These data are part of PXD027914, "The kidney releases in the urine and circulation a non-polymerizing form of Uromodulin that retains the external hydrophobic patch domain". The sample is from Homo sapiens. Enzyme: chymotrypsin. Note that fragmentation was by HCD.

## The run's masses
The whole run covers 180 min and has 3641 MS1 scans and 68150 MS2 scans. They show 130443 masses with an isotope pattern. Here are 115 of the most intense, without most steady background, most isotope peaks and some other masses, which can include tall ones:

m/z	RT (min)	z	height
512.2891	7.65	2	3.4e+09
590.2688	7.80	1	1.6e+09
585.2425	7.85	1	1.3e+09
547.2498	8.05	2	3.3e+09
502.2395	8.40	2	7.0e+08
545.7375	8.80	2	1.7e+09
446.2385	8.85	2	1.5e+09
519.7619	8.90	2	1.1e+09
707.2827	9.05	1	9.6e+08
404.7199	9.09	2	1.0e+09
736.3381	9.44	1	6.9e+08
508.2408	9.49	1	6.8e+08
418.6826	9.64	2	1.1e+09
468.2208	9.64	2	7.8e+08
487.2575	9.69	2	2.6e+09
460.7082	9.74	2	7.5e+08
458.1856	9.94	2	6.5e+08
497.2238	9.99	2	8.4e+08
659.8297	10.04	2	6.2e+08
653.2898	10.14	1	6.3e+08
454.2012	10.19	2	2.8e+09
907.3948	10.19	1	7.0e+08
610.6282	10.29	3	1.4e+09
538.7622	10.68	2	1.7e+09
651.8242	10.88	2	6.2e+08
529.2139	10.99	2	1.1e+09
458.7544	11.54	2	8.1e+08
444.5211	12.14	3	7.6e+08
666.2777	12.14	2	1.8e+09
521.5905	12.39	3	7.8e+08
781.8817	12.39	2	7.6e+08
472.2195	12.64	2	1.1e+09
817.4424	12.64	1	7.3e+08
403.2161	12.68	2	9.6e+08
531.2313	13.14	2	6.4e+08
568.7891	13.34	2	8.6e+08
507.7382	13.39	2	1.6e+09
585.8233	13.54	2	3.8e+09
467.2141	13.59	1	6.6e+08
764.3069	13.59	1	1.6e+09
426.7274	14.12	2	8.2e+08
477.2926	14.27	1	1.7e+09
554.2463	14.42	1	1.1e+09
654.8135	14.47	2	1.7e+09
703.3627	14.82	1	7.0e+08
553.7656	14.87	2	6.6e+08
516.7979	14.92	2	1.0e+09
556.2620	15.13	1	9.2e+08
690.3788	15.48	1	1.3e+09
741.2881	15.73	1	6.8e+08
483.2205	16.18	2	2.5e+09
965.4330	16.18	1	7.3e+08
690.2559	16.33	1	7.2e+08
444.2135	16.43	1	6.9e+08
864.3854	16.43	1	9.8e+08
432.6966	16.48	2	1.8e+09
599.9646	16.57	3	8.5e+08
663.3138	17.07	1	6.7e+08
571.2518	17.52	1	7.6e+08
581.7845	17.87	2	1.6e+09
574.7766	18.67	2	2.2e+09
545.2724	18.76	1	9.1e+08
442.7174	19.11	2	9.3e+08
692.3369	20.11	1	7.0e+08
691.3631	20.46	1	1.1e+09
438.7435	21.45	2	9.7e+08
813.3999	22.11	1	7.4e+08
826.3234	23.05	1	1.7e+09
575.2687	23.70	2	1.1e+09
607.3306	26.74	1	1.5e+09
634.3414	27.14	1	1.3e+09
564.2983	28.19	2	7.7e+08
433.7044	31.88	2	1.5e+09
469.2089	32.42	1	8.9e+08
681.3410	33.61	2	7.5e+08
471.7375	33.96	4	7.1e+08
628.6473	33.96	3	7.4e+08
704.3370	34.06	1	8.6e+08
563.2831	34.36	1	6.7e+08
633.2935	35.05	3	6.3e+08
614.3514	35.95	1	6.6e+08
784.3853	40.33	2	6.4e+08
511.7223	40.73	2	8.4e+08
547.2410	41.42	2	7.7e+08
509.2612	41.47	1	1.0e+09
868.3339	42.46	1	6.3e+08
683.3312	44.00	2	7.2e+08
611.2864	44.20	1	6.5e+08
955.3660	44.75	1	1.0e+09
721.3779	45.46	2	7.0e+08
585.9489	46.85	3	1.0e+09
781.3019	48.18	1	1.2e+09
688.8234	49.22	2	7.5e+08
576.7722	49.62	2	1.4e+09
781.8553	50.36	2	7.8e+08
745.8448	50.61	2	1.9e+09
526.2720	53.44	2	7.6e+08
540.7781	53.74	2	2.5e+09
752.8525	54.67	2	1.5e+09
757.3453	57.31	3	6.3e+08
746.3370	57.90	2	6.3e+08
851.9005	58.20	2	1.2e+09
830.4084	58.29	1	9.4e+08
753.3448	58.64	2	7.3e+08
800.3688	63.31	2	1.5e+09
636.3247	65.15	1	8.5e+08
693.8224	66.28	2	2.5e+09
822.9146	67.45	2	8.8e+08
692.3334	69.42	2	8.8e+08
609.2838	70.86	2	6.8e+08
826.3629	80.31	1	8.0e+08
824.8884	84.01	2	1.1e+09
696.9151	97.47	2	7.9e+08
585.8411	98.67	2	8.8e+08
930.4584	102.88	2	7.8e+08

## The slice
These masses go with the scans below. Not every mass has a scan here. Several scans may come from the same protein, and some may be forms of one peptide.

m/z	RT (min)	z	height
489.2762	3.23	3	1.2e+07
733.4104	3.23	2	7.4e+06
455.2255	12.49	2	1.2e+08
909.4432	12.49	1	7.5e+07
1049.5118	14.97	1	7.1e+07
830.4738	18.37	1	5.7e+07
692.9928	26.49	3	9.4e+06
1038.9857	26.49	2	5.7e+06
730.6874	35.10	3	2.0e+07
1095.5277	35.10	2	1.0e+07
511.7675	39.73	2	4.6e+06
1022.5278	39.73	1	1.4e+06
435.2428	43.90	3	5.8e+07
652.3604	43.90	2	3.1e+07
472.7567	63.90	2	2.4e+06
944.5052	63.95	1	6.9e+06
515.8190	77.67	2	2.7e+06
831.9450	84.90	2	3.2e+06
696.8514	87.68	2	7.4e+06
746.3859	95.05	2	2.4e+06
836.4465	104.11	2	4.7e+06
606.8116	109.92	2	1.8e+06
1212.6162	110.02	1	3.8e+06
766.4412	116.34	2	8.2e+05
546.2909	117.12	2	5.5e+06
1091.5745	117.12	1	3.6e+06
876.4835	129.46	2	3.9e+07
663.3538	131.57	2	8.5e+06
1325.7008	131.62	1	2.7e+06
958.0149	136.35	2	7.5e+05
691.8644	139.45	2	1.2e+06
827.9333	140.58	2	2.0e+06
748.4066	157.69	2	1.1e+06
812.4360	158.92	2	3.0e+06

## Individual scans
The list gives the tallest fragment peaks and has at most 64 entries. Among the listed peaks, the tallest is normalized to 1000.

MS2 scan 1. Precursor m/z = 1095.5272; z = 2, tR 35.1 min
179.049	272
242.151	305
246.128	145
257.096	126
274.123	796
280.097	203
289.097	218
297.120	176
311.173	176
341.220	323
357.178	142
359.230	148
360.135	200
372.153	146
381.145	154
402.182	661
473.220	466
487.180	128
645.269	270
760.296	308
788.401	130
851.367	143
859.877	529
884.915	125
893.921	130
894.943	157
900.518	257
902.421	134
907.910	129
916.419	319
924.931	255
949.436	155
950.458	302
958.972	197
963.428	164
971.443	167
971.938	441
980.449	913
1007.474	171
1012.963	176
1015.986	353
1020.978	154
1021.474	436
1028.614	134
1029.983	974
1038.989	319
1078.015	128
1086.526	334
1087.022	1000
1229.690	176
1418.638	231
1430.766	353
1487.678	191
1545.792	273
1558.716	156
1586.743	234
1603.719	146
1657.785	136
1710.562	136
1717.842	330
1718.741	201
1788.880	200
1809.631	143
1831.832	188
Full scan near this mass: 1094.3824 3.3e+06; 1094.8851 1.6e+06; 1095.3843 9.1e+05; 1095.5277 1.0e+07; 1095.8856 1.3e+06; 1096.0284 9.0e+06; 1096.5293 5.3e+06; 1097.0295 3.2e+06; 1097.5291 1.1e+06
Ranked matches:
- LC(+57.02)QAGDDSNSNKKNADLQVL (secure, 99%)
Source protein: Polymeric immunoglobulin receptor (PIGR, P01833)
Assignments: [(359.230, "y3"), (900.518, "y8"), (1028.614, "y9"), (1229.690, "y11"), (1430.766, "y13"), (1545.792, "y14"), (1717.842, "y16"), (1788.880, "y17"), (894.943, "y17²⁺"), (958.972, "y18²⁺"), (1038.989, "y19²⁺"), (274.123, "b2"), (402.182, "b3"), (473.220, "b4"), (645.269, "b6"), (760.296, "b7"), (1418.638, "b13"), (1603.719, "b15"), (1718.741, "b16"), (859.877, "b16²⁺"), (1831.832, "b17"), (916.419, "b17²⁺"), (980.449, "b18²⁺"), (1029.983, "b19²⁺"), (341.220, "y3-H2O"), (950.458, "y18-NH3²⁺"), (851.367, "b16-NH3²⁺"), (907.910, "b17-NH3²⁺"), (971.443, "b18-H2O²⁺"), (971.938, "b18-NH3²⁺"), (1020.978, "b19-H2O²⁺"), (1021.474, "b19-NH3²⁺"), (246.128, "a2"), (1086.526, "parent-H2O²⁺"), (1087.022, "parent-NH3²⁺"), (242.151, "internal-LQ"), (289.097, "internal-C(+57.02)Q"), (357.178, "internal-DLQ"), (360.135, "internal-C(+57.02)QA"), (372.153, "internal-QAGD")]

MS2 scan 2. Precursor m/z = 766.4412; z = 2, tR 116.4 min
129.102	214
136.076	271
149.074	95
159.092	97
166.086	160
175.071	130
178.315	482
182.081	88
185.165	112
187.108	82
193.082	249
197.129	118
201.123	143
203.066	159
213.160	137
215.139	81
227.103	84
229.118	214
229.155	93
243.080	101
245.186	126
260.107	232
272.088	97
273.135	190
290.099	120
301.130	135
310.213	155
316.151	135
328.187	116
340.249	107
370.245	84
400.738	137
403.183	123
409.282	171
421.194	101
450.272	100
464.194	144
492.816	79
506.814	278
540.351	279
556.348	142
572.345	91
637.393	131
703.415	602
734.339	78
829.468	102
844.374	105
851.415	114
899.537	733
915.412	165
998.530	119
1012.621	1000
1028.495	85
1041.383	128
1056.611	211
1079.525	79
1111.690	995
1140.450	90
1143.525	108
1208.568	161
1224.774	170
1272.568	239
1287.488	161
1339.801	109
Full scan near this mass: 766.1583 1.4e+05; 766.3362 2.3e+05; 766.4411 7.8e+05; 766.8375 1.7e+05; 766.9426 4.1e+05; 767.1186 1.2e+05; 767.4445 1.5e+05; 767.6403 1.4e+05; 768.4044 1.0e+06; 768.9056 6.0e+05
Ranked matches:
- KQIGLYPVLVIDSS (secure, 99%)
Source protein: Polymeric immunoglobulin receptor (PIGR, P01833)
Assignments: [(193.082, "y2"), (421.194, "y4"), (829.468, "y8"), (370.245, "b3"), (540.351, "b5"), (703.415, "b6"), (400.738, "b7²⁺"), (899.537, "b8"), (450.272, "b8²⁺"), (1012.621, "b9"), (506.814, "b9²⁺"), (1111.690, "b10"), (556.348, "b10²⁺"), (1224.774, "b11"), (1339.801, "b12"), (175.071, "y2-H2O"), (290.099, "y3-H2O"), (403.183, "y4-H2O"), (185.165, "internal-VL-CO"), (197.129, "internal-PV"), (201.123, "internal-ID-CO"), (203.066, "internal-DS"), (213.160, "internal-VL"), (229.118, "internal-ID"), (310.213, "internal-PVL"), (316.151, "internal-IDS"), (328.187, "internal-VID"), (409.282, "internal-PVLV"), (637.393, "internal-PVLVID"), (136.076, "imm. Y")]

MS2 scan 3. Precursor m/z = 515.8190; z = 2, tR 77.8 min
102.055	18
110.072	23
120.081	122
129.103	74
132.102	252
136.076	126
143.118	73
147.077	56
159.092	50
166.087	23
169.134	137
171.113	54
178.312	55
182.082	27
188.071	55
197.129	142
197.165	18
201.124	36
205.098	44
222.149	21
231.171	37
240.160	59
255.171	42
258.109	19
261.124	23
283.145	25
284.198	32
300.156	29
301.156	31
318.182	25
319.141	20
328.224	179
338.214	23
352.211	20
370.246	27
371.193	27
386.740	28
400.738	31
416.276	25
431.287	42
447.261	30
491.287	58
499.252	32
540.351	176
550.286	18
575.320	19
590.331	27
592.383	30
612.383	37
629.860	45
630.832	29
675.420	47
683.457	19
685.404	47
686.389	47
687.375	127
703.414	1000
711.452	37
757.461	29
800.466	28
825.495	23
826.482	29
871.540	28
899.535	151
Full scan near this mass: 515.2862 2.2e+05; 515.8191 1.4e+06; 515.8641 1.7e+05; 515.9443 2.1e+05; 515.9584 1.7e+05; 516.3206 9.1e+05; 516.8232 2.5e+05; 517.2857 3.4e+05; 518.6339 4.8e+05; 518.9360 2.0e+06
Relative to scan 2, this peptide measures about 501.24 Da lighter. The peaks in common include scan 2's b3, b5, b6, b7²⁺ and b8. Shifted by that mass: scan 2's y8 to 328.224 (y3 here).
Ranked matches:
- KQIGLYPVL (secure, 99%)
Source protein: Polymeric immunoglobulin receptor (PIGR, P01833)
Assignments: [(132.102, "y1"), (231.171, "y2"), (328.224, "y3"), (491.287, "y4"), (370.246, "b3"), (540.351, "b5"), (703.414, "b6"), (352.211, "b6²⁺"), (800.466, "b7"), (400.738, "b7²⁺"), (899.535, "b8"), (685.404, "b6-H2O"), (686.389, "b6-NH3"), (675.420, "a6"), (871.540, "a8"), (143.118, "internal-IG-CO"), (169.134, "internal-PV-CO"), (171.113, "internal-IG"), (197.129, "internal-PV"), (261.124, "internal-YP"), (284.198, "internal-IGL"), (447.261, "internal-IGLY"), (136.076, "imm. Y")]

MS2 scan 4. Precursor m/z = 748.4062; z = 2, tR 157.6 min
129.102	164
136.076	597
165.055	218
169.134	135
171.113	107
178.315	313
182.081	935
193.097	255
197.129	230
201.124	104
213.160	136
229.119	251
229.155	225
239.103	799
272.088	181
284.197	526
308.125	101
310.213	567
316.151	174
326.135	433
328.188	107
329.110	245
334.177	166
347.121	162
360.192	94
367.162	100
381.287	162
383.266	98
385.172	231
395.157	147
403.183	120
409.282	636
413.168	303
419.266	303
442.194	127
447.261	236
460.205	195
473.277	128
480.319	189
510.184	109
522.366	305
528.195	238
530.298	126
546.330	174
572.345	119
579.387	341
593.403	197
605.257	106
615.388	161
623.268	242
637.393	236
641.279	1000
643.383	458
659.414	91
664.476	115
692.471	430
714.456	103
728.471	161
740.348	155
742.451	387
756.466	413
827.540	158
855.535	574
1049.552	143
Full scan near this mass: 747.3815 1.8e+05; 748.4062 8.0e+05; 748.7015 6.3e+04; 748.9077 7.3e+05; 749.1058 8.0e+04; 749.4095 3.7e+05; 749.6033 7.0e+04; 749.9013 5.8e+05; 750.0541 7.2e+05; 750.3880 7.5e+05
Ranked matches:
- IGLYPVLVIDSSGY (secure, 99%)
Source protein: Polymeric immunoglobulin receptor (PIGR, P01833)
Assignments: [(182.081, "y1"), (239.103, "y2"), (326.135, "y3"), (413.168, "y4"), (528.195, "y5"), (641.279, "y6"), (740.348, "y7"), (1049.552, "y10"), (171.113, "b2"), (284.197, "b3"), (447.261, "b4"), (643.383, "b6"), (756.466, "b7"), (855.535, "b8"), (308.125, "y3-H2O"), (395.157, "y4-H2O"), (510.184, "y5-H2O"), (623.268, "y6-H2O"), (419.266, "a4"), (615.388, "a6"), (728.471, "a7"), (827.540, "a8"), (169.134, "internal-PV-CO"), (197.129, "internal-PV"), (201.124, "internal-ID-CO"), (213.160, "internal-VL"), (229.119, "internal-ID"), (310.213, "internal-PVL"), (316.151, "internal-IDS"), (328.188, "internal-VID"), (334.177, "internal-GLY"), (347.121, "internal-DSSG"), (360.192, "internal-YPV"), (403.183, "internal-IDSS"), (409.282, "internal-PVLV"), (473.277, "internal-LYPV"), (522.366, "internal-PVLVI"), (637.393, "internal-PVLVID"), (136.076, "imm. Y")]

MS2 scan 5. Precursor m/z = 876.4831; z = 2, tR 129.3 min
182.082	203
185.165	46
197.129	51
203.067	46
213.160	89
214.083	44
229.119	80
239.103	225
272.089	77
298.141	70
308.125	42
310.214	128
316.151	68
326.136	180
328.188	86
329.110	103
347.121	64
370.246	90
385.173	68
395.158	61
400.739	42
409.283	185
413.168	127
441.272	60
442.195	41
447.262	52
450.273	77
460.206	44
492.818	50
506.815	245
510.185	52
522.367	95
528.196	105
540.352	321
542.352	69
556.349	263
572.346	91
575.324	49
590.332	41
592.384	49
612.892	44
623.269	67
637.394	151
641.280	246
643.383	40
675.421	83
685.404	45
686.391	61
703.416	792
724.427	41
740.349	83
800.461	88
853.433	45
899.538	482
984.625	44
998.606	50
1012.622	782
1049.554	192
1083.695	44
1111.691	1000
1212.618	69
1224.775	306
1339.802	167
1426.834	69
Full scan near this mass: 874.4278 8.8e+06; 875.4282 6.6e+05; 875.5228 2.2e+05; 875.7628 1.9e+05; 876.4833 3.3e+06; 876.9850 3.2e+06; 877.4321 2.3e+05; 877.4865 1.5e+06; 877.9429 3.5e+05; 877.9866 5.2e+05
Relative to scan 2, the neutral mass is about 220.08 Da heavier. Recurring here: scan 2's b8, b8²⁺, b9, b9²⁺, b10, b10²⁺, b11 and b12. Moved by the same mass: that scan's y2 to 413.168 (y4 here), y4 to 641.280 (y6 here), y8 to 1049.554 (y10 here).
Ranked matches:
- KQIGLYPVLVIDSSGY (secure, 99%)
Source protein: Polymeric immunoglobulin receptor (PIGR, P01833)
Assignments: [(182.082, "y1"), (239.103, "y2"), (326.136, "y3"), (413.168, "y4"), (528.196, "y5"), (641.280, "y6"), (740.349, "y7"), (853.433, "y8"), (1049.554, "y10"), (1212.618, "y11"), (370.246, "b3"), (540.352, "b5"), (703.416, "b6"), (899.538, "b8"), (450.273, "b8²⁺"), (1012.622, "b9"), (506.815, "b9²⁺"), (1111.691, "b10"), (556.349, "b10²⁺"), (1224.775, "b11"), (612.892, "b11²⁺"), (1339.802, "b12"), (1426.834, "b13"), (308.125, "y3-H2O"), (395.158, "y4-H2O"), (510.185, "y5-H2O"), (623.269, "y6-H2O"), (685.404, "b6-H2O"), (686.391, "b6-NH3"), (675.421, "a6"), (984.625, "a9"), (1083.695, "a10"), (185.165, "internal-VL-CO"), (197.129, "internal-PV"), (203.067, "internal-DS"), (213.160, "internal-VL"), (229.119, "internal-ID"), (298.141, "internal-IDS-H2O"), (310.214, "internal-PVL"), (316.151, "internal-IDS"), (328.188, "internal-VID"), (347.121, "internal-DSSG"), (409.283, "internal-PVLV"), (441.272, "internal-LVID"), (447.262, "internal-IGLY"), (522.367, "internal-PVLVI"), (637.394, "internal-PVLVID")]

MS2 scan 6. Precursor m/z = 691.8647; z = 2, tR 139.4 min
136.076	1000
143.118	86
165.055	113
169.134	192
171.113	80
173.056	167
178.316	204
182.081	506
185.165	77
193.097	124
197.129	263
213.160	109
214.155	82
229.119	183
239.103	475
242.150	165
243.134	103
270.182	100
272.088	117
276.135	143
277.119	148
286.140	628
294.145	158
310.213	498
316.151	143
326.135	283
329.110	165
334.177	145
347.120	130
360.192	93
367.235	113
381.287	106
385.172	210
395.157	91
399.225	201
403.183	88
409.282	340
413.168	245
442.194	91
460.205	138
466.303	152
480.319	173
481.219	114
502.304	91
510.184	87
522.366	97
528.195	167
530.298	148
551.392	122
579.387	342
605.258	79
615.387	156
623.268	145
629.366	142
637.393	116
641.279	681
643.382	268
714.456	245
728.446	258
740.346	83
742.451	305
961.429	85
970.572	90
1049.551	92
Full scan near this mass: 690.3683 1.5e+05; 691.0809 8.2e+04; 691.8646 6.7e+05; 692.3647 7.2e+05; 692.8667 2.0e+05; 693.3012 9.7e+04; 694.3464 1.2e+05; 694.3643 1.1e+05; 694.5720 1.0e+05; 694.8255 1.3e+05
Relative to scan 4, the neutral mass is about 113.08 Da lighter. Recurring here: scan 4's y1, y2, y3, y4, y5, y6, y7 and y10. Shifted by that mass: that scan's b3 to 171.113 (b2 here), b4 to 334.177 (b3 here), b6 to 530.298 (b5 here), b7 to 643.382 (b6 here), b8 to 742.451 (b7 here).
Ranked matches:
- GLYPVLVIDSSGY (secure, 99%)
Source protein: Polymeric immunoglobulin receptor (PIGR, P01833)
Assignments: [(182.081, "y1"), (239.103, "y2"), (326.135, "y3"), (413.168, "y4"), (528.195, "y5"), (641.279, "y6"), (740.346, "y7"), (1049.551, "y10"), (171.113, "b2"), (334.177, "b3"), (530.298, "b5"), (643.382, "b6"), (742.451, "b7"), (970.572, "b9"), (395.157, "y4-H2O"), (510.184, "y5-H2O"), (623.268, "y6-H2O"), (143.118, "a2"), (502.304, "a5"), (615.387, "a6"), (714.456, "a7"), (310.213, "internal-PVL"), (316.151, "internal-IDS"), (347.120, "internal-DSSG"), (360.192, "internal-YPV"), (403.183, "internal-IDSS"), (409.282, "internal-PVLV"), (522.366, "internal-PVLVI"), (637.393, "internal-PVLVID"), (136.076, "imm. Y")]

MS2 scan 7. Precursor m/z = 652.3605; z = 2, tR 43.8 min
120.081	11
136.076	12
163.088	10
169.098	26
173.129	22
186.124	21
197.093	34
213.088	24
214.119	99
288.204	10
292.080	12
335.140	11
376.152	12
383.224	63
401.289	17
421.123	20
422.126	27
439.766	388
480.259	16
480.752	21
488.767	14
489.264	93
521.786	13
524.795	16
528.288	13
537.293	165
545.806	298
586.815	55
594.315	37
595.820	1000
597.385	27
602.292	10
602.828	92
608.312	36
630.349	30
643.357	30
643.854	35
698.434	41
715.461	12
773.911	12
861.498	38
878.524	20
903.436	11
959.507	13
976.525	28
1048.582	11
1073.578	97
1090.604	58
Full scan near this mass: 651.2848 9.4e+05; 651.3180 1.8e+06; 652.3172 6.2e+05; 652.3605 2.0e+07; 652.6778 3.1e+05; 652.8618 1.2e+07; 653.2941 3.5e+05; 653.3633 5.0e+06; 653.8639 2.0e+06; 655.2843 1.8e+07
Ranked matches:
- VNPN(+0.98)YTGRIRL (secure, 99%)
Source protein: Polymeric immunoglobulin receptor (PIGR, P01833)
Assignments: [(288.204, "y2"), (401.289, "y3"), (715.461, "y6"), (878.524, "y7"), (439.766, "y7²⁺"), (1090.604, "y9"), (545.806, "y9²⁺"), (602.828, "y10²⁺"), (214.119, "b2"), (903.436, "b8"), (586.815, "b10²⁺"), (597.385, "y5-NH3"), (698.434, "y6-NH3"), (861.498, "y7-NH3"), (976.525, "y8-NH3"), (488.767, "y8-NH3²⁺"), (1073.578, "y9-NH3"), (537.293, "y9-NH3²⁺"), (594.315, "y10-NH3²⁺"), (197.093, "b2-NH3"), (186.124, "a2"), (643.357, "parent-H2O²⁺"), (643.854, "parent-NH3²⁺"), (213.088, "internal-PN(+0.98)"), (376.152, "internal-PN(+0.98)Y"), (136.076, "imm. Y")]

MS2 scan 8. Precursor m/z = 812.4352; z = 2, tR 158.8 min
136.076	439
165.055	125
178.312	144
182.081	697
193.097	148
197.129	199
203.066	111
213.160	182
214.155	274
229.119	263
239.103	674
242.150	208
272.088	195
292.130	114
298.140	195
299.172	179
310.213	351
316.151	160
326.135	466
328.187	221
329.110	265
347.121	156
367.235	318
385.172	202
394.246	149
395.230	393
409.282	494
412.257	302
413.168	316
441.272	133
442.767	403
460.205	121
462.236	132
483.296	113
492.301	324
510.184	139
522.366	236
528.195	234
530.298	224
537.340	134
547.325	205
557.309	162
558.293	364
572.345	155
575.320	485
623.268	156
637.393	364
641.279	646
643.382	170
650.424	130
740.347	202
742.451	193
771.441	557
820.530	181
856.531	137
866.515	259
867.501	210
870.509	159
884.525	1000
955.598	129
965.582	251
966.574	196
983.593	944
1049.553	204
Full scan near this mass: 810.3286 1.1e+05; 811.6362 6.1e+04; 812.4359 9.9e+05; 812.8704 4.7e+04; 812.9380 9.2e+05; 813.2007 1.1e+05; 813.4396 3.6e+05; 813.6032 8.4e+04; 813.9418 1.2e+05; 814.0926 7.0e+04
Relative to scan 4, the neutral mass is about 128.06 Da heavier. Shared peaks include that scan's y1, y2, y3, y4, y5, y6, y7 and y10. Shifted by that mass: that scan's b2 to 299.172 (b3 here), b3 to 412.257 (b4 here), b4 to 575.320 (b5 here), b6 to 771.441 (b7 here), b7 to 884.525 (b8 here).
Ranked matches:
- QIGLYPVLVIDSSGY (secure, 99%)
Source protein: Polymeric immunoglobulin receptor (PIGR, P01833)
Assignments: [(182.081, "y1"), (239.103, "y2"), (326.135, "y3"), (413.168, "y4"), (528.195, "y5"), (641.279, "y6"), (740.347, "y7"), (1049.553, "y10"), (242.150, "b2"), (299.172, "b3"), (412.257, "b4"), (575.320, "b5"), (771.441, "b7"), (884.525, "b8"), (983.593, "b9"), (510.184, "y5-H2O"), (623.268, "y6-H2O"), (394.246, "b4-H2O"), (395.230, "b4-NH3"), (557.309, "b5-H2O"), (558.293, "b5-NH3"), (866.515, "b8-H2O"), (867.501, "b8-NH3"), (965.582, "b9-H2O"), (966.574, "b9-NH3"), (214.155, "a2"), (547.325, "a5"), (856.531, "a8"), (955.598, "a9"), (197.129, "internal-PV"), (203.066, "internal-DS"), (213.160, "internal-VL"), (229.119, "internal-ID"), (298.140, "internal-IDS-H2O"), (310.213, "internal-PVL"), (316.151, "internal-IDS"), (328.187, "internal-VID"), (347.121, "internal-DSSG"), (409.282, "internal-PVLV"), (441.272, "internal-LVID"), (522.366, "internal-PVLVI"), (637.393, "internal-PVLVID"), (136.076, "imm. Y")]

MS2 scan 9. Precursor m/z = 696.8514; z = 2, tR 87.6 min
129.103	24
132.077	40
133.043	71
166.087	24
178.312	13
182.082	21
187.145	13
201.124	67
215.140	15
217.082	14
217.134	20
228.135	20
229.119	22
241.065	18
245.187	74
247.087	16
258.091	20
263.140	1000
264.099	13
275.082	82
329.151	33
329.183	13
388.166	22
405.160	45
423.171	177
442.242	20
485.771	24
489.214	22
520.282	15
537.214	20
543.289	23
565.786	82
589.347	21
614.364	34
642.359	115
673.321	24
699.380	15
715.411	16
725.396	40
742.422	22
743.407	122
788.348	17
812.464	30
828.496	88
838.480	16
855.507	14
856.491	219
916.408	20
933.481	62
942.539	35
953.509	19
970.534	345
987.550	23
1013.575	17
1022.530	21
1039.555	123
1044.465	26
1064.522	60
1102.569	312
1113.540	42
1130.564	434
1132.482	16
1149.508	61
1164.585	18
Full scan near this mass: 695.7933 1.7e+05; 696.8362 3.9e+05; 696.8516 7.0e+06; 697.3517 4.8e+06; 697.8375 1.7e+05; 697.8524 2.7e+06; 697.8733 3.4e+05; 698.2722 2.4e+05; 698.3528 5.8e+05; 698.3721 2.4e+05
Ranked matches:
- DLGRTVTINC(+57.02)PF (secure, 99%)
Source protein: Polymeric immunoglobulin receptor (PIGR, P01833)
Assignments: [(166.087, "y1"), (263.140, "y2"), (423.171, "y3"), (537.214, "y4"), (1164.585, "y10"), (229.119, "b2"), (442.242, "b4"), (543.289, "b5"), (642.359, "b6"), (743.407, "b7"), (856.491, "b8"), (970.534, "b9"), (485.771, "b9²⁺"), (1130.564, "b10"), (565.786, "b10²⁺"), (405.160, "y3-H2O"), (725.396, "b7-H2O"), (838.480, "b8-H2O"), (953.509, "b9-NH3"), (1113.540, "b10-NH3"), (201.124, "a2"), (614.364, "a6"), (715.411, "a7"), (828.496, "a8"), (942.539, "a9"), (1102.569, "a10"), (187.145, "internal-TI-CO"), (215.140, "internal-TI"), (228.135, "internal-IN"), (247.087, "internal-NC(+57.02)-CO"), (258.091, "internal-C(+57.02)P"), (275.082, "internal-NC(+57.02)"), (329.183, "internal-TIN"), (388.166, "internal-INC(+57.02)"), (489.214, "internal-TINC(+57.02)"), (133.043, "imm. C(cam)")]

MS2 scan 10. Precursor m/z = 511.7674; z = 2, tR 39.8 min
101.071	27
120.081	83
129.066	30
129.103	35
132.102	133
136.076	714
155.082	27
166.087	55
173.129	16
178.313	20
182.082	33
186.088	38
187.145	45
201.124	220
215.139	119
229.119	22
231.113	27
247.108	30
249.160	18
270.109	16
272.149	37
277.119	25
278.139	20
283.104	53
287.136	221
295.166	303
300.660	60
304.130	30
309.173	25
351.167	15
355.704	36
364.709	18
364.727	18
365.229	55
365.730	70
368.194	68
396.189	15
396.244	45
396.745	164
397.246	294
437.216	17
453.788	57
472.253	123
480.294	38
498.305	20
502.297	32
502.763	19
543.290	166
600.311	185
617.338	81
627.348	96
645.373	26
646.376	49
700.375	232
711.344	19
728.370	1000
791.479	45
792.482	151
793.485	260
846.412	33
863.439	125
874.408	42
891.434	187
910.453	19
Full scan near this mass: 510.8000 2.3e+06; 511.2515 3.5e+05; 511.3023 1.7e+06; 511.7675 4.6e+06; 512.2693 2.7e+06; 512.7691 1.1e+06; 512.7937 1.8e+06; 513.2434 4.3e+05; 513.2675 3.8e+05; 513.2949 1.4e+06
Ranked matches:
- RLSDAGQYL (probable, 85%)
Source protein: Polymeric immunoglobulin receptor (PIGR, P01833)
Assignments: [(132.102, "y1"), (295.166, "y2"), (472.253, "b4"), (543.290, "b5"), (272.149, "b5²⁺"), (600.311, "b6"), (300.660, "b6²⁺"), (728.370, "b7"), (891.434, "b8"), (711.344, "b7-NH3"), (874.408, "b8-NH3"), (437.216, "b8-H2O²⁺"), (700.375, "a7"), (863.439, "a8"), (502.763, "parent-H2O²⁺"), (129.066, "internal-AG"), (173.129, "internal-LS-CO"), (186.088, "internal-GQ"), (201.124, "internal-LS"), (101.071, "imm. Q"), (136.076, "imm. Y")]

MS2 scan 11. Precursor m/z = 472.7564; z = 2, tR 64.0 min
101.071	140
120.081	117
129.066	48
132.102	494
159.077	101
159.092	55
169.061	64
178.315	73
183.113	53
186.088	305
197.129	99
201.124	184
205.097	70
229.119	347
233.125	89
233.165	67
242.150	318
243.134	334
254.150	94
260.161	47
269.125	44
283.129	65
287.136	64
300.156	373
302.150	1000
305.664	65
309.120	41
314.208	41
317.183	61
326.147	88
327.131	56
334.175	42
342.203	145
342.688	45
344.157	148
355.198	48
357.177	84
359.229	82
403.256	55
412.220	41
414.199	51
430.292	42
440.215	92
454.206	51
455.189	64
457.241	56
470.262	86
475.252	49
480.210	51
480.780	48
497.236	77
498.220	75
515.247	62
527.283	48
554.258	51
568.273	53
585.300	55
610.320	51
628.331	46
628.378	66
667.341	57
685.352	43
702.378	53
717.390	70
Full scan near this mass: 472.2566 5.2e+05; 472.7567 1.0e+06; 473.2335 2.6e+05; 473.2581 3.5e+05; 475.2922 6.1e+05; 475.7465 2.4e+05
Ranked matches:
- LDIQGTGQL (secure, 99%)
Source protein: Polymeric immunoglobulin receptor (PIGR, P01833)
Assignments: [(132.102, "y1"), (260.161, "y2"), (317.183, "y3"), (475.252, "y5"), (229.119, "b2"), (342.203, "b3"), (470.262, "b4"), (527.283, "b5"), (628.331, "b6"), (685.352, "b7"), (242.150, "y2-H2O"), (243.134, "y2-NH3"), (300.156, "y3-NH3"), (457.241, "y5-H2O"), (585.300, "y6-H2O"), (610.320, "b6-H2O"), (667.341, "b7-H2O"), (201.124, "a2"), (314.208, "a3"), (269.125, "internal-QGT-H2O"), (287.136, "internal-QGT"), (344.157, "internal-QGTG"), (357.177, "internal-DIQ"), (414.199, "internal-DIQG"), (101.071, "imm. Q")]

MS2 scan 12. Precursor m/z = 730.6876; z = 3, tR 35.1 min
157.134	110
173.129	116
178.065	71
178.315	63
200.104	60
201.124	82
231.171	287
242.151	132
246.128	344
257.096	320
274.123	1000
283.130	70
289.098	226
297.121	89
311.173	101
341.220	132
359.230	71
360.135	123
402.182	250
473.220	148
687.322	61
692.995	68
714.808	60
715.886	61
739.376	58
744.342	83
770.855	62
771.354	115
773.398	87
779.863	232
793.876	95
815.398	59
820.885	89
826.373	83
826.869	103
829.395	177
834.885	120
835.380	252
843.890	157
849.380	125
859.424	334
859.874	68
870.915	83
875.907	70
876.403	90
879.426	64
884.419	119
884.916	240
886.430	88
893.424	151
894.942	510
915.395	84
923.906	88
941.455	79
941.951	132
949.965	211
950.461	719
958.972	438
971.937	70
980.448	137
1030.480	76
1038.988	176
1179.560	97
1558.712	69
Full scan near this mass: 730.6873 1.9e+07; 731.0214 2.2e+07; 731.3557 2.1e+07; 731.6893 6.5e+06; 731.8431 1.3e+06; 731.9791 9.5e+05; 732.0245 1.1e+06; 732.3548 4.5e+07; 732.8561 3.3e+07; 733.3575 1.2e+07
The same neutral mass as scan 1, at another charge and at about the same time. Shared peaks include scan 1's b3, b4, b16²⁺, b18²⁺, y3, y17²⁺, y18²⁺ and y19²⁺.
Ranked matches:
- LC(+57.02)QAGDDSNSNKKNADLQVL (probable, 90%)
Source protein: Polymeric immunoglobulin receptor (PIGR, P01833)
Assignments: [(231.171, "y2"), (359.230, "y3"), (715.886, "y13²⁺"), (773.398, "y14²⁺"), (859.424, "y16²⁺"), (894.942, "y17²⁺"), (958.972, "y18²⁺"), (1038.988, "y19²⁺"), (692.995, "y19³⁺"), (274.123, "b2"), (402.182, "b3"), (473.220, "b4"), (859.874, "b16²⁺"), (980.448, "b18²⁺"), (341.220, "y3-H2O"), (886.430, "y17-NH3²⁺"), (949.965, "y18-H2O²⁺"), (950.461, "y18-NH3²⁺"), (1030.480, "y19-NH3²⁺"), (971.937, "b18-NH3²⁺"), (246.128, "a2"), (200.104, "internal-QA"), (242.151, "internal-LQ"), (289.098, "internal-C(+57.02)Q"), (360.135, "internal-C(+57.02)QA")]

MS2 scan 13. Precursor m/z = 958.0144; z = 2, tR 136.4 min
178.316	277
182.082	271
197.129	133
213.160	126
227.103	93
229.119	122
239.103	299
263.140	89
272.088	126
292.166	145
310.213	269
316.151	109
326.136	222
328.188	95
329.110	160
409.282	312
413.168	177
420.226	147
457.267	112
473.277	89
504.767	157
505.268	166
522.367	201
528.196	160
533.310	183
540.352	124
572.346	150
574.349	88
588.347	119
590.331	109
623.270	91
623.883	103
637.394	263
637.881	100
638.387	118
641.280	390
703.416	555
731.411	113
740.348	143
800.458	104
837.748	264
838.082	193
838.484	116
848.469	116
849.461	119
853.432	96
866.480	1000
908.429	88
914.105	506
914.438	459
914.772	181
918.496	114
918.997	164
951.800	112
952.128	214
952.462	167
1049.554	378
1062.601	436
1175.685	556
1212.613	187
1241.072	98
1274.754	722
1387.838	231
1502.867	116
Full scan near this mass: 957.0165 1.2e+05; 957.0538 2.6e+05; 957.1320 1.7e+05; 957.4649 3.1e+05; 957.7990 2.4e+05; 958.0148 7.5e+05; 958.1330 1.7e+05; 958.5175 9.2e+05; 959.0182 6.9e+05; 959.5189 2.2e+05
Against scan 5, this peptide measures about 163.06 Da heavier. Recurring here: scan 5's y3, y4, y5, y6, y7, y8, y10 and y11. Moved by the same mass: scan 5's b3 to 533.310 (b4 here), b5 to 703.416 (b6 here), b6 to 866.480 (b7 here), b8 to 1062.601 (b9 here), b9 to 1175.685 (b10 here).
Ranked matches:
- YKQIGLYPVLVIDSSGY (secure, 99%)
Source protein: Polymeric immunoglobulin receptor (PIGR, P01833)
Assignments: [(182.082, "y1"), (239.103, "y2"), (326.136, "y3"), (413.168, "y4"), (528.196, "y5"), (641.280, "y6"), (740.348, "y7"), (853.432, "y8"), (1049.554, "y10"), (1212.613, "y11"), (292.166, "b2"), (420.226, "b3"), (533.310, "b4"), (590.331, "b5"), (703.416, "b6"), (866.480, "b7"), (1062.601, "b9"), (1175.685, "b10"), (588.347, "b10²⁺"), (1274.754, "b11"), (637.881, "b11²⁺"), (1387.838, "b12"), (1502.867, "b13"), (623.270, "y6-H2O"), (848.469, "b7-H2O"), (849.461, "b7-NH3"), (838.484, "a7"), (197.129, "internal-PV"), (213.160, "internal-VL"), (229.119, "internal-ID"), (310.213, "internal-PVL"), (316.151, "internal-IDS"), (328.188, "internal-VID"), (409.282, "internal-PVLV"), (473.277, "internal-LYPV"), (522.367, "internal-PVLVI"), (637.394, "internal-PVLVID"), (638.387, "b11²⁺ isotope")]

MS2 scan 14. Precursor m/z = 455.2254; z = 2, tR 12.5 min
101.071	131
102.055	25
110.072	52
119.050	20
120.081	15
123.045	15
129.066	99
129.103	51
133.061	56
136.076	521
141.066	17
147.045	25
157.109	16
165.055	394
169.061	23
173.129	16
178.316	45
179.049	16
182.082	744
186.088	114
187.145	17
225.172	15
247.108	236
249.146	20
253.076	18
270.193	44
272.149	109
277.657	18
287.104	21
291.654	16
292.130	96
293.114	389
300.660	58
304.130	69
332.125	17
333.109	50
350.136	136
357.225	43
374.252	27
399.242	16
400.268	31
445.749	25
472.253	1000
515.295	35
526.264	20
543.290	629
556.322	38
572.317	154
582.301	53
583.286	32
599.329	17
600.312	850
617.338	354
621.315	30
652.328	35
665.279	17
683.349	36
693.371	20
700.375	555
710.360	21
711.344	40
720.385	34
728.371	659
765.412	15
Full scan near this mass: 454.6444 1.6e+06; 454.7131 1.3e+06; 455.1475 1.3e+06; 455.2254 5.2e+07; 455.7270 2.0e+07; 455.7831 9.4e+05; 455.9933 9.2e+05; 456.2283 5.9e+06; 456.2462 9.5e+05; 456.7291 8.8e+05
Compared with scan 10, this peptide measures about 113.08 Da lighter. Recurring here: scan 10's b4, b5, b5²⁺, b6, b6²⁺ and b7. Moved by the same mass: scan 10's y2 to 182.082 (y1 here).
Ranked matches:
- RLSDAGQY (secure, 99%)
Source protein: Polymeric immunoglobulin receptor (PIGR, P01833)
Assignments: [(182.082, "y1"), (270.193, "b2"), (357.225, "b3"), (472.253, "b4"), (543.290, "b5"), (272.149, "b5²⁺"), (600.312, "b6"), (300.660, "b6²⁺"), (728.371, "b7"), (292.130, "y2-H2O"), (293.114, "y2-NH3"), (350.136, "y3-NH3"), (526.264, "b5-NH3"), (582.301, "b6-H2O"), (583.286, "b6-NH3"), (291.654, "b6-H2O²⁺"), (710.360, "b7-H2O"), (711.344, "b7-NH3"), (515.295, "a5"), (572.317, "a6"), (700.375, "a7"), (129.066, "internal-AG"), (186.088, "internal-GQ"), (101.071, "imm. Q"), (136.076, "imm. Y")]

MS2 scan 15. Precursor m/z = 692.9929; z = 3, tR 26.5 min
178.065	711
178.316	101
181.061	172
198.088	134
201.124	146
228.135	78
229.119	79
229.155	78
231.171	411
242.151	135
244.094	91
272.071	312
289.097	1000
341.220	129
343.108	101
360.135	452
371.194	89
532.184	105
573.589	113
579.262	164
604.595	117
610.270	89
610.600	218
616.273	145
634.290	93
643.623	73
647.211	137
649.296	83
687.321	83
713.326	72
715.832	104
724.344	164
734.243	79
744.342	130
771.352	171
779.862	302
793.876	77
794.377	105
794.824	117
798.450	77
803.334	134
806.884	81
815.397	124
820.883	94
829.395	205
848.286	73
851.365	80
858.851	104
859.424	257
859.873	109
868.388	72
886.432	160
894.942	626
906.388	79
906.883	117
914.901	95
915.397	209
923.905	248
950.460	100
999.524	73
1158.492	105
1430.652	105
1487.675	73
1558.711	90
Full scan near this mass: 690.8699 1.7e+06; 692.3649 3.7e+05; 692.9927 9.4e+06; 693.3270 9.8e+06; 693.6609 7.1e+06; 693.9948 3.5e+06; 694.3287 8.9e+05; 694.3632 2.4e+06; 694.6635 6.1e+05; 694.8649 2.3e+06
Relative to scan 1, this peptide measures about 113.08 Da lighter. The peaks in common include that scan's y17²⁺. Shifted by that mass, divided by the ion's charge: that scan's b3 to 289.097 (b2 here), b4 to 360.135 (b3 here), b6 to 532.184 (b5 here), b7 to 647.211 (b6 here), b16²⁺ to 803.334 (b15²⁺ here).
Ranked matches:
- C(+57.02)QAGDDSNSNKKNADLQVL (secure, 99%)
Source protein: Polymeric immunoglobulin receptor (PIGR, P01833)
Assignments: [(231.171, "y2"), (859.424, "y16²⁺"), (894.942, "y17²⁺"), (289.097, "b2"), (360.135, "b3"), (532.184, "b5"), (647.211, "b6"), (734.243, "b7"), (848.286, "b8"), (803.334, "b15²⁺"), (859.873, "b16²⁺"), (923.905, "b17²⁺"), (341.220, "y3-H2O"), (886.432, "y17-NH3²⁺"), (950.460, "y18-NH3²⁺"), (272.071, "b2-NH3"), (343.108, "b3-NH3"), (794.824, "b15-NH3²⁺"), (851.365, "b16-NH3²⁺"), (914.901, "b17-H2O²⁺"), (915.397, "b17-NH3²⁺"), (687.321, "parent-NH3³⁺"), (201.124, "internal-DL-CO"), (228.135, "internal-QV"), (229.119, "internal-DL"), (242.151, "internal-LQ"), (244.094, "internal-AGD")]

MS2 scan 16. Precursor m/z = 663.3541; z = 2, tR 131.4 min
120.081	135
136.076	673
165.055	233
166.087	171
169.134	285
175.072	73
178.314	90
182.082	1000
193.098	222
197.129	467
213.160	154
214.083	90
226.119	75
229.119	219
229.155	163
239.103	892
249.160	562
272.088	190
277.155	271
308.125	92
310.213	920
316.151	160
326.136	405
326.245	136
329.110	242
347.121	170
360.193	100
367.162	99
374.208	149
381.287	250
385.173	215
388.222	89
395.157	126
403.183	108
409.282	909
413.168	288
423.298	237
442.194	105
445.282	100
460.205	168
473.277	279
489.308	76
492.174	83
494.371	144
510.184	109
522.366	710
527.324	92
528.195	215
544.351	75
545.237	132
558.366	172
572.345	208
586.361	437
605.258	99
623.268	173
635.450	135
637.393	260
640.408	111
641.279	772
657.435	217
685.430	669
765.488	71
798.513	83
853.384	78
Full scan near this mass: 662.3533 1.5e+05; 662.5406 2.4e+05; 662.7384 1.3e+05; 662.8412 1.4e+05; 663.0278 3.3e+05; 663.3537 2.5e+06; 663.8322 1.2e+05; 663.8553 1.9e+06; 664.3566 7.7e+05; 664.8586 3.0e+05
Compared with scan 6, the neutral mass is about 57.02 Da lighter. Recurring here: scan 6's y1, y2, y3, y4, y5 and y6. Moved by the same mass: that scan's b3 to 277.155 (b2 here), b5 to 473.277 (b4 here), b6 to 586.361 (b5 here), b7 to 685.430 (b6 here).
Ranked matches:
- LYPVLVIDSSGY (secure, 99%)
Source protein: Polymeric immunoglobulin receptor (PIGR, P01833)
Assignments: [(182.082, "y1"), (239.103, "y2"), (326.136, "y3"), (413.168, "y4"), (528.195, "y5"), (641.279, "y6"), (277.155, "b2"), (374.208, "b3"), (473.277, "b4"), (586.361, "b5"), (685.430, "b6"), (798.513, "b7"), (308.125, "y3-H2O"), (395.157, "y4-H2O"), (510.184, "y5-H2O"), (623.268, "y6-H2O"), (249.160, "a2"), (445.282, "a4"), (558.366, "a5"), (657.435, "a6"), (169.134, "internal-PV-CO"), (175.072, "internal-SS"), (197.129, "internal-PV"), (213.160, "internal-VL"), (229.119, "internal-ID"), (310.213, "internal-PVL"), (316.151, "internal-IDS"), (326.245, "internal-LVI"), (347.121, "internal-DSSG"), (360.193, "internal-YPV"), (403.183, "internal-IDSS"), (409.282, "internal-PVLV"), (522.366, "internal-PVLVI"), (637.393, "internal-PVLVID"), (136.076, "imm. Y")]

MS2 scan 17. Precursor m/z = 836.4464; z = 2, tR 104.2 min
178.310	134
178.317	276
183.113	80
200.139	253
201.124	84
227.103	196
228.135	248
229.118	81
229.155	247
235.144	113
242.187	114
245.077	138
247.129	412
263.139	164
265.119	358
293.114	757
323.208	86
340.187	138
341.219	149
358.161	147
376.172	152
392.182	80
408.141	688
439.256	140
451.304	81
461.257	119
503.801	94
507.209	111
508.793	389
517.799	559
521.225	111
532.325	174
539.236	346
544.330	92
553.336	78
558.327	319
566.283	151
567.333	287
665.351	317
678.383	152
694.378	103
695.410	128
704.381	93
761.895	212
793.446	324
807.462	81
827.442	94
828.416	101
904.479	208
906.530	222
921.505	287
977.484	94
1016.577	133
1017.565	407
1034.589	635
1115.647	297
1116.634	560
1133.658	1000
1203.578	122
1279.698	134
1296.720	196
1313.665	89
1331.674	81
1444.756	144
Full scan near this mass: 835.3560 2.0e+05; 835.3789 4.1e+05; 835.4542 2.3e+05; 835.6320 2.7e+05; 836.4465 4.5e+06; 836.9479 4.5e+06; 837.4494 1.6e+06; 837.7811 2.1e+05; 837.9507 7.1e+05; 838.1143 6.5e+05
Ranked matches:
- QVLKPEPELVYEDL (secure, 99%)
Source protein: Polymeric immunoglobulin receptor (PIGR, P01833)
Assignments: [(247.129, "y2"), (376.172, "y3"), (539.236, "y4"), (977.484, "y8"), (1203.578, "y10"), (1331.674, "y11"), (1444.756, "y12"), (228.135, "b2"), (341.219, "b3"), (695.410, "b6"), (921.505, "b8"), (461.257, "b8²⁺"), (1034.589, "b9"), (517.799, "b9²⁺"), (1133.658, "b10"), (567.333, "b10²⁺"), (1296.720, "b11"), (229.118, "y2-H2O"), (358.161, "y3-H2O"), (521.225, "y4-H2O"), (1313.665, "y11-H2O"), (323.208, "b3-H2O"), (451.304, "b4-H2O"), (678.383, "b6-NH3"), (904.479, "b8-NH3"), (1016.577, "b9-H2O"), (1017.565, "b9-NH3"), (508.793, "b9-H2O²⁺"), (1115.647, "b10-H2O"), (1116.634, "b10-NH3"), (558.327, "b10-H2O²⁺"), (1279.698, "b11-NH3"), (704.381, "b12-H2O²⁺"), (761.895, "b13-H2O²⁺"), (200.139, "a2"), (827.442, "parent-H2O²⁺"), (227.103, "internal-PE"), (235.144, "internal-VY-CO"), (242.187, "internal-LK"), (245.077, "internal-ED"), (263.139, "internal-VY"), (265.119, "internal-YE-CO"), (293.114, "internal-YE"), (340.187, "internal-PEL"), (392.182, "internal-VYE"), (408.141, "internal-YED"), (439.256, "internal-PELV"), (507.209, "internal-VYED"), (566.283, "internal-PEPEL"), (665.351, "internal-PEPELV")]

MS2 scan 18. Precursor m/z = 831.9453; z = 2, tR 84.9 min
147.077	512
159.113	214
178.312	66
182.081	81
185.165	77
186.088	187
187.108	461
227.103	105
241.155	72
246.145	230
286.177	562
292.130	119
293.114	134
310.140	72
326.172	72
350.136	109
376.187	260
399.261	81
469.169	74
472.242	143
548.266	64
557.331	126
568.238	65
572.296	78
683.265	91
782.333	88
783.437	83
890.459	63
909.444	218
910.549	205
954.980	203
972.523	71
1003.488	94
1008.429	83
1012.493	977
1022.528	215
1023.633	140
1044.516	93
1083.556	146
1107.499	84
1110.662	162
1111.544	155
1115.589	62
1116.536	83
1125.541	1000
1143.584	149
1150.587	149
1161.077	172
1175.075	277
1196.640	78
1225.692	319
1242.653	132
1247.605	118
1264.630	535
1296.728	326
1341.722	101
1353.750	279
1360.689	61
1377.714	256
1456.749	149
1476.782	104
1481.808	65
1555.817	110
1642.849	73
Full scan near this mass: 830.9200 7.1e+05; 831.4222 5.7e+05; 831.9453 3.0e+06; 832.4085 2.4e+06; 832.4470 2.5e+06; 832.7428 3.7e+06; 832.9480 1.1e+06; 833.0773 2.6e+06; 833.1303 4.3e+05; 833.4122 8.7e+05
Relative to scan 14, this peptide measures about 753.44 Da heavier. The peaks in common include that scan's y1. Moved by the same mass: scan 14's b2 to 1023.633 (b9 here), b3 to 1110.662 (b10 here), b4 to 1225.692 (b11 here), b5 to 1296.728 (b12 here), b6 to 1353.750 (b13 here).
Ranked matches:
- SVVINQLRLSDAGQY (secure, 99%)
Source protein: Polymeric immunoglobulin receptor (PIGR, P01833)
Assignments: [(182.081, "y1"), (310.140, "y2"), (909.444, "y8"), (1022.528, "y9"), (1150.587, "y10"), (1264.630, "y11"), (1377.714, "y12"), (1476.782, "y13"), (187.108, "b2"), (286.177, "b3"), (399.261, "b4"), (910.549, "b8"), (1023.633, "b9"), (1110.662, "b10"), (1225.692, "b11"), (1296.728, "b12"), (1353.750, "b13"), (1481.808, "b14"), (292.130, "y2-H2O"), (293.114, "y2-NH3"), (350.136, "y3-NH3"), (1247.605, "y11-NH3"), (1360.689, "y12-NH3"), (159.113, "a2"), (186.088, "internal-GQ")]

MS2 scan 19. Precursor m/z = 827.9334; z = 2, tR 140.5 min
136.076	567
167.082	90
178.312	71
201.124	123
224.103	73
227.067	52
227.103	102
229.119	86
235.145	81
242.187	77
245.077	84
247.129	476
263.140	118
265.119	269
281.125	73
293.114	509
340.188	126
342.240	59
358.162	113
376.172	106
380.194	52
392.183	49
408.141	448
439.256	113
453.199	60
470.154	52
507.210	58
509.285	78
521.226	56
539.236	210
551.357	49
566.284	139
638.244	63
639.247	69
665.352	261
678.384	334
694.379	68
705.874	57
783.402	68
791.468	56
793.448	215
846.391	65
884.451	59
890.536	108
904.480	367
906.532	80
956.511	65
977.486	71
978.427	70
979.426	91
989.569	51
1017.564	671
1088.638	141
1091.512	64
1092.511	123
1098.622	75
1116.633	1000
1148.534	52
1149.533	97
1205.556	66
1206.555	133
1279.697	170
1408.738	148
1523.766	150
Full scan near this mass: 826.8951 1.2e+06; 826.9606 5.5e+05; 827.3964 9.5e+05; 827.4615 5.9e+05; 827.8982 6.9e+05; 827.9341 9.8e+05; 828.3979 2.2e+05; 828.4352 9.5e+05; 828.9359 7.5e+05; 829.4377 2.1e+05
Relative to scan 17, this peptide measures about 17.03 Da lighter. Shared peaks include scan 17's y2, y3, y4 and y8. Moved by the same mass, divided by the ion's charge: that scan's b6 to 678.384, b8 to 904.480, b9 to 1017.564, b9²⁺ to 509.285, b10 to 1116.633.
Ranked matches:
- (-17.03)-QVLKPEPELVYEDL (secure, 99%)
Source protein: Polymeric immunoglobulin receptor (PIGR, P01833)
Assignments: [(247.129, "y2"), (376.172, "y3"), (539.236, "y4"), (977.486, "y8"), (678.384, "b6"), (904.480, "b8"), (1017.564, "b9"), (509.285, "b9²⁺"), (1116.633, "b10"), (1279.697, "b11"), (1408.738, "b12"), (1523.766, "b13"), (229.119, "y2-H2O"), (358.162, "y3-H2O"), (521.226, "y4-H2O"), (1098.622, "b10-H2O"), (989.569, "a9"), (1088.638, "a10"), (227.067, "internal-ED-H2O"), (227.103, "internal-PE"), (235.145, "internal-VY-CO"), (242.187, "internal-LK"), (245.077, "internal-ED"), (263.140, "internal-VY"), (265.119, "internal-YE-CO"), (293.114, "internal-YE"), (340.188, "internal-PEL"), (392.183, "internal-VYE"), (408.141, "internal-YED"), (439.256, "internal-PELV"), (453.199, "internal-PEPE"), (507.210, "internal-VYED"), (566.284, "internal-PEPEL"), (665.352, "internal-PEPELV"), (136.076, "imm. Y")]

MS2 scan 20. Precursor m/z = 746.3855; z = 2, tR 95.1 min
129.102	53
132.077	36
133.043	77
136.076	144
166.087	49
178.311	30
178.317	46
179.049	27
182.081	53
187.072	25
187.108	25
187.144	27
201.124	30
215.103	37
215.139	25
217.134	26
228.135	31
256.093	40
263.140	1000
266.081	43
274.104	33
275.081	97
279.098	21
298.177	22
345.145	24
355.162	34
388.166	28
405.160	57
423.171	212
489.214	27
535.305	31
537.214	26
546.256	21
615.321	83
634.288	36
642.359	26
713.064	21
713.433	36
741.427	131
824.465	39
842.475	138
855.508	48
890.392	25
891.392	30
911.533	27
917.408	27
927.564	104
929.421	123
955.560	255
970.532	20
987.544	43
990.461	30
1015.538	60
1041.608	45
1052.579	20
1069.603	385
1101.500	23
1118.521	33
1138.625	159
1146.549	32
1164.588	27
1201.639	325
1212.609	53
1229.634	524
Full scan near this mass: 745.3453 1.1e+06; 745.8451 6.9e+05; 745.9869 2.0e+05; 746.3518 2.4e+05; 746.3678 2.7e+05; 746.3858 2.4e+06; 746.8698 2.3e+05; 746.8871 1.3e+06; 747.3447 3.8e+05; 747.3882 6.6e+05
Compared with scan 9, this peptide measures about 99.07 Da heavier. Recurring here: that scan's y1, y2, y3, y4 and y10. Shifted by that mass: scan 9's b5 to 642.359 (b6 here), b6 to 741.427 (b7 here), b7 to 842.475 (b8 here), b8 to 955.560 (b9 here), b9 to 1069.603 (b10 here).
Ranked matches:
- VDLGRTVTINC(+57.02)PF (secure, 99%)
Source protein: Polymeric immunoglobulin receptor (PIGR, P01833)
Assignments: [(166.087, "y1"), (263.140, "y2"), (423.171, "y3"), (537.214, "y4"), (1164.588, "y10"), (215.103, "b2"), (642.359, "b6"), (741.427, "b7"), (842.475, "b8"), (955.560, "b9"), (1069.603, "b10"), (535.305, "b10²⁺"), (1229.634, "b11"), (615.321, "b11²⁺"), (405.160, "y3-H2O"), (824.465, "b8-H2O"), (1052.579, "b10-NH3"), (1212.609, "b11-NH3"), (187.108, "a2"), (713.433, "a7"), (927.564, "a9"), (1041.608, "a10"), (1201.639, "a11"), (187.144, "internal-TI-CO"), (201.124, "internal-TV"), (215.139, "internal-TI"), (228.135, "internal-IN"), (275.081, "internal-NC(+57.02)"), (388.166, "internal-INC(+57.02)"), (489.214, "internal-TINC(+57.02)"), (133.043, "imm. C(cam)")]

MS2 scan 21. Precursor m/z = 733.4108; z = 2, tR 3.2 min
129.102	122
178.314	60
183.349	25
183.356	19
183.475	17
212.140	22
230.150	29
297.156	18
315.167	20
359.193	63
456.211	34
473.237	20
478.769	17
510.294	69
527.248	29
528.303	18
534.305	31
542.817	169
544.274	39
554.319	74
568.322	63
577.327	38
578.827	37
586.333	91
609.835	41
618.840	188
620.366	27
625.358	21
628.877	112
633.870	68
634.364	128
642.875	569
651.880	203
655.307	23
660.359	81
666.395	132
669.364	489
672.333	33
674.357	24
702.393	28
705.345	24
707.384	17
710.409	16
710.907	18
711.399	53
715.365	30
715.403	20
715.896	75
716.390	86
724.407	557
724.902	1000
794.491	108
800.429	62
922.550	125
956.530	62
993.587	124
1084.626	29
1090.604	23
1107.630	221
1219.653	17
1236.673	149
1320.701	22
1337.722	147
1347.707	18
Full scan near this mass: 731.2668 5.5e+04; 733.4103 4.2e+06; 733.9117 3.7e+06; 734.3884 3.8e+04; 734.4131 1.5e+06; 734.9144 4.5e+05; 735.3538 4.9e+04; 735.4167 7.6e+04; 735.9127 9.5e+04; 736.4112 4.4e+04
Ranked matches:
- KTENAQKRKSLY (secure, 99%)
Source protein: Polymeric immunoglobulin receptor (PIGR, P01833)
Assignments: [(510.294, "y4"), (666.395, "y5"), (794.491, "y6"), (922.550, "y7"), (993.587, "y8"), (1107.630, "y9"), (554.319, "y9²⁺"), (1236.673, "y10"), (618.840, "y10²⁺"), (1337.722, "y11"), (669.364, "y11²⁺"), (230.150, "b2"), (359.193, "b3"), (473.237, "b4"), (544.274, "b5"), (672.333, "b6"), (800.429, "b7"), (956.530, "b8"), (478.769, "b8²⁺"), (1084.626, "b9"), (542.817, "b9²⁺"), (586.333, "b10²⁺"), (642.875, "b11²⁺"), (1090.604, "y9-NH3"), (1219.653, "y10-NH3"), (609.835, "y10-H2O²⁺"), (1320.701, "y11-NH3"), (660.359, "y11-H2O²⁺"), (212.140, "b2-H2O"), (456.211, "b4-NH3"), (527.248, "b5-NH3"), (655.307, "b6-NH3"), (534.305, "b9-NH3²⁺"), (577.327, "b10-H2O²⁺"), (633.870, "b11-H2O²⁺"), (634.364, "b11-NH3²⁺"), (724.407, "parent-H2O²⁺"), (724.902, "parent-NH3²⁺")]

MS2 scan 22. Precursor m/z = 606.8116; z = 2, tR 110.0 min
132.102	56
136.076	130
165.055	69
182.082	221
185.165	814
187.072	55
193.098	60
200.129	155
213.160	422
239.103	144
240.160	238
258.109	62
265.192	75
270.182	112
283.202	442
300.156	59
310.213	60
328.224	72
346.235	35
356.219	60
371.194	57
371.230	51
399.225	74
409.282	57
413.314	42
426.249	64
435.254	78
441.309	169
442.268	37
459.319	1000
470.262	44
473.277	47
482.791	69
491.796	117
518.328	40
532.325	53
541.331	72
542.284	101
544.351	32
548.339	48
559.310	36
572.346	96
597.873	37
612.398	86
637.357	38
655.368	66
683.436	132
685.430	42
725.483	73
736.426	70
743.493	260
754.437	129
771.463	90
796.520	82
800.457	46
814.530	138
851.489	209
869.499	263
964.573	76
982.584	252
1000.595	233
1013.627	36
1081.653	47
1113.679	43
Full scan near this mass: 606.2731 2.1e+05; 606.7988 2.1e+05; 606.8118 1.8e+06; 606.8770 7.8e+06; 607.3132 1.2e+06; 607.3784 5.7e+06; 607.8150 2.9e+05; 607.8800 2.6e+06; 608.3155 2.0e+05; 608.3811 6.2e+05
Compared with scan 16, the neutral mass is about 113.09 Da lighter. Shared peaks include scan 16's y1 and y2. Moved by the same mass: scan 16's b5 to 473.277 (b4 here), b6 to 572.346 (b5 here), b7 to 685.430 (b6 here).
Ranked matches:
- YPVLVIDSSGY (probable, 90%)
Source protein: Polymeric immunoglobulin receptor (PIGR, P01833)
Assignments: [(182.082, "y1"), (239.103, "y2"), (473.277, "b4"), (572.346, "b5"), (685.430, "b6"), (800.457, "b7"), (544.351, "a5"), (136.076, "imm. Y")]

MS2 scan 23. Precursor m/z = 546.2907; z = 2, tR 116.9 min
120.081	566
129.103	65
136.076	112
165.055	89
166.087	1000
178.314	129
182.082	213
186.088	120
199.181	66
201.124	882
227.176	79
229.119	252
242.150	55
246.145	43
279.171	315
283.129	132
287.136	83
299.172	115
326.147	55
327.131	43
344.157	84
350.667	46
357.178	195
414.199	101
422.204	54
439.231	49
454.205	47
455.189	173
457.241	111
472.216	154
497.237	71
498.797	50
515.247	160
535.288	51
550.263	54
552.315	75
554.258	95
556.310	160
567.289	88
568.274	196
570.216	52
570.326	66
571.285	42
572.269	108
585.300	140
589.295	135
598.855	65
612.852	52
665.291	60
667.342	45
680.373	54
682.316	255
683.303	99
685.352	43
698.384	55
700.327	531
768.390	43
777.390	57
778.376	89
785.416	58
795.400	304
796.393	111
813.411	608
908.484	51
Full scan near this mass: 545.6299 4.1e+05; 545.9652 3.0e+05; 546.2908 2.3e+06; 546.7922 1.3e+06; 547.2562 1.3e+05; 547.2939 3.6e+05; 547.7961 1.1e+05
Ranked matches:
- DIQGTGQLLF (secure, 99%)
Source protein: Polymeric immunoglobulin receptor (PIGR, P01833)
Assignments: [(166.087, "y1"), (279.171, "y2"), (229.119, "b2"), (357.178, "b3"), (414.199, "b4"), (515.247, "b5"), (572.269, "b6"), (700.327, "b7"), (813.411, "b8"), (497.237, "b5-H2O"), (554.258, "b6-H2O"), (682.316, "b7-H2O"), (683.303, "b7-NH3"), (795.400, "b8-H2O"), (908.484, "b9-H2O"), (201.124, "a2"), (785.416, "a8"), (186.088, "internal-QG"), (199.181, "internal-LL-CO"), (227.176, "internal-LL"), (242.150, "internal-IQ"), (287.136, "internal-QGT"), (299.172, "internal-IQG"), (344.157, "internal-QGTG"), (120.081, "imm. F")]

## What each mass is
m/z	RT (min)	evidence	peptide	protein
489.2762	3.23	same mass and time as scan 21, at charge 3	KTENAQKRKSLY	PIGR
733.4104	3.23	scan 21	KTENAQKRKSLY	PIGR
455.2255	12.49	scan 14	RLSDAGQY	PIGR
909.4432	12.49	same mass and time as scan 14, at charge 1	RLSDAGQY	PIGR
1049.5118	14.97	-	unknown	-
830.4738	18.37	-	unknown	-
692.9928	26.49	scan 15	C(+57.02)QAGDDSNSNKKNADLQVL	PIGR
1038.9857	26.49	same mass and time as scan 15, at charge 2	C(+57.02)QAGDDSNSNKKNADLQVL	PIGR
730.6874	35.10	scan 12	LC(+57.02)QAGDDSNSNKKNADLQVL	PIGR
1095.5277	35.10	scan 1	LC(+57.02)QAGDDSNSNKKNADLQVL	PIGR
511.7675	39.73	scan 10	RLSDAGQYL	PIGR
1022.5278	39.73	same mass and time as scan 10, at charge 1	RLSDAGQYL	PIGR
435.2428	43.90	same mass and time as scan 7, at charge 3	VNPN(+0.98)YTGRIRL	PIGR
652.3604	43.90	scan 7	VNPN(+0.98)YTGRIRL	PIGR
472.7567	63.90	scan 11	LDIQGTGQL	PIGR
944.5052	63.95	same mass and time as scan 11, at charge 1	LDIQGTGQL	PIGR
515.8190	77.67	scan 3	KQIGLYPVL	PIGR
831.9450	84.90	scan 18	SVVINQLRLSDAGQY	PIGR
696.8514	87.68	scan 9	DLGRTVTINC(+57.02)PF	PIGR
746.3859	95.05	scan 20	VDLGRTVTINC(+57.02)PF	PIGR
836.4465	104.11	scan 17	QVLKPEPELVYEDL	PIGR
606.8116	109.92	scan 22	YPVLVIDSSGY	PIGR
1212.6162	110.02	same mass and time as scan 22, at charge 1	YPVLVIDSSGY	PIGR
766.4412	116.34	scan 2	KQIGLYPVLVIDSS	PIGR
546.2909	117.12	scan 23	DIQGTGQLLF	PIGR
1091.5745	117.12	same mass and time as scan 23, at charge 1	DIQGTGQLLF	PIGR
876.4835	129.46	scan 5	KQIGLYPVLVIDSSGY	PIGR
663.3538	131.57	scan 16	LYPVLVIDSSGY	PIGR
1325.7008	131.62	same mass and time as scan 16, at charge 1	LYPVLVIDSSGY	PIGR
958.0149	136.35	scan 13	YKQIGLYPVLVIDSSGY	PIGR
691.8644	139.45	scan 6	GLYPVLVIDSSGY	PIGR
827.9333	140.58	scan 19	(-17.03)-QVLKPEPELVYEDL	PIGR
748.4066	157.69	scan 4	IGLYPVLVIDSSGY	PIGR
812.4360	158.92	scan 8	QIGLYPVLVIDSSGY	PIGR

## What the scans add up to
- Scans 1, 2, 3, 4, 5, 6, 7, 8, 9, 10, 11, 12, 13, 14, 15, 16, 17, 18, 19, 20, 21, 22 and 23: 21 peptides of Polymeric immunoglobulin receptor (PIGR, P01833). These scans cover residues 142-249 of its 764 residues.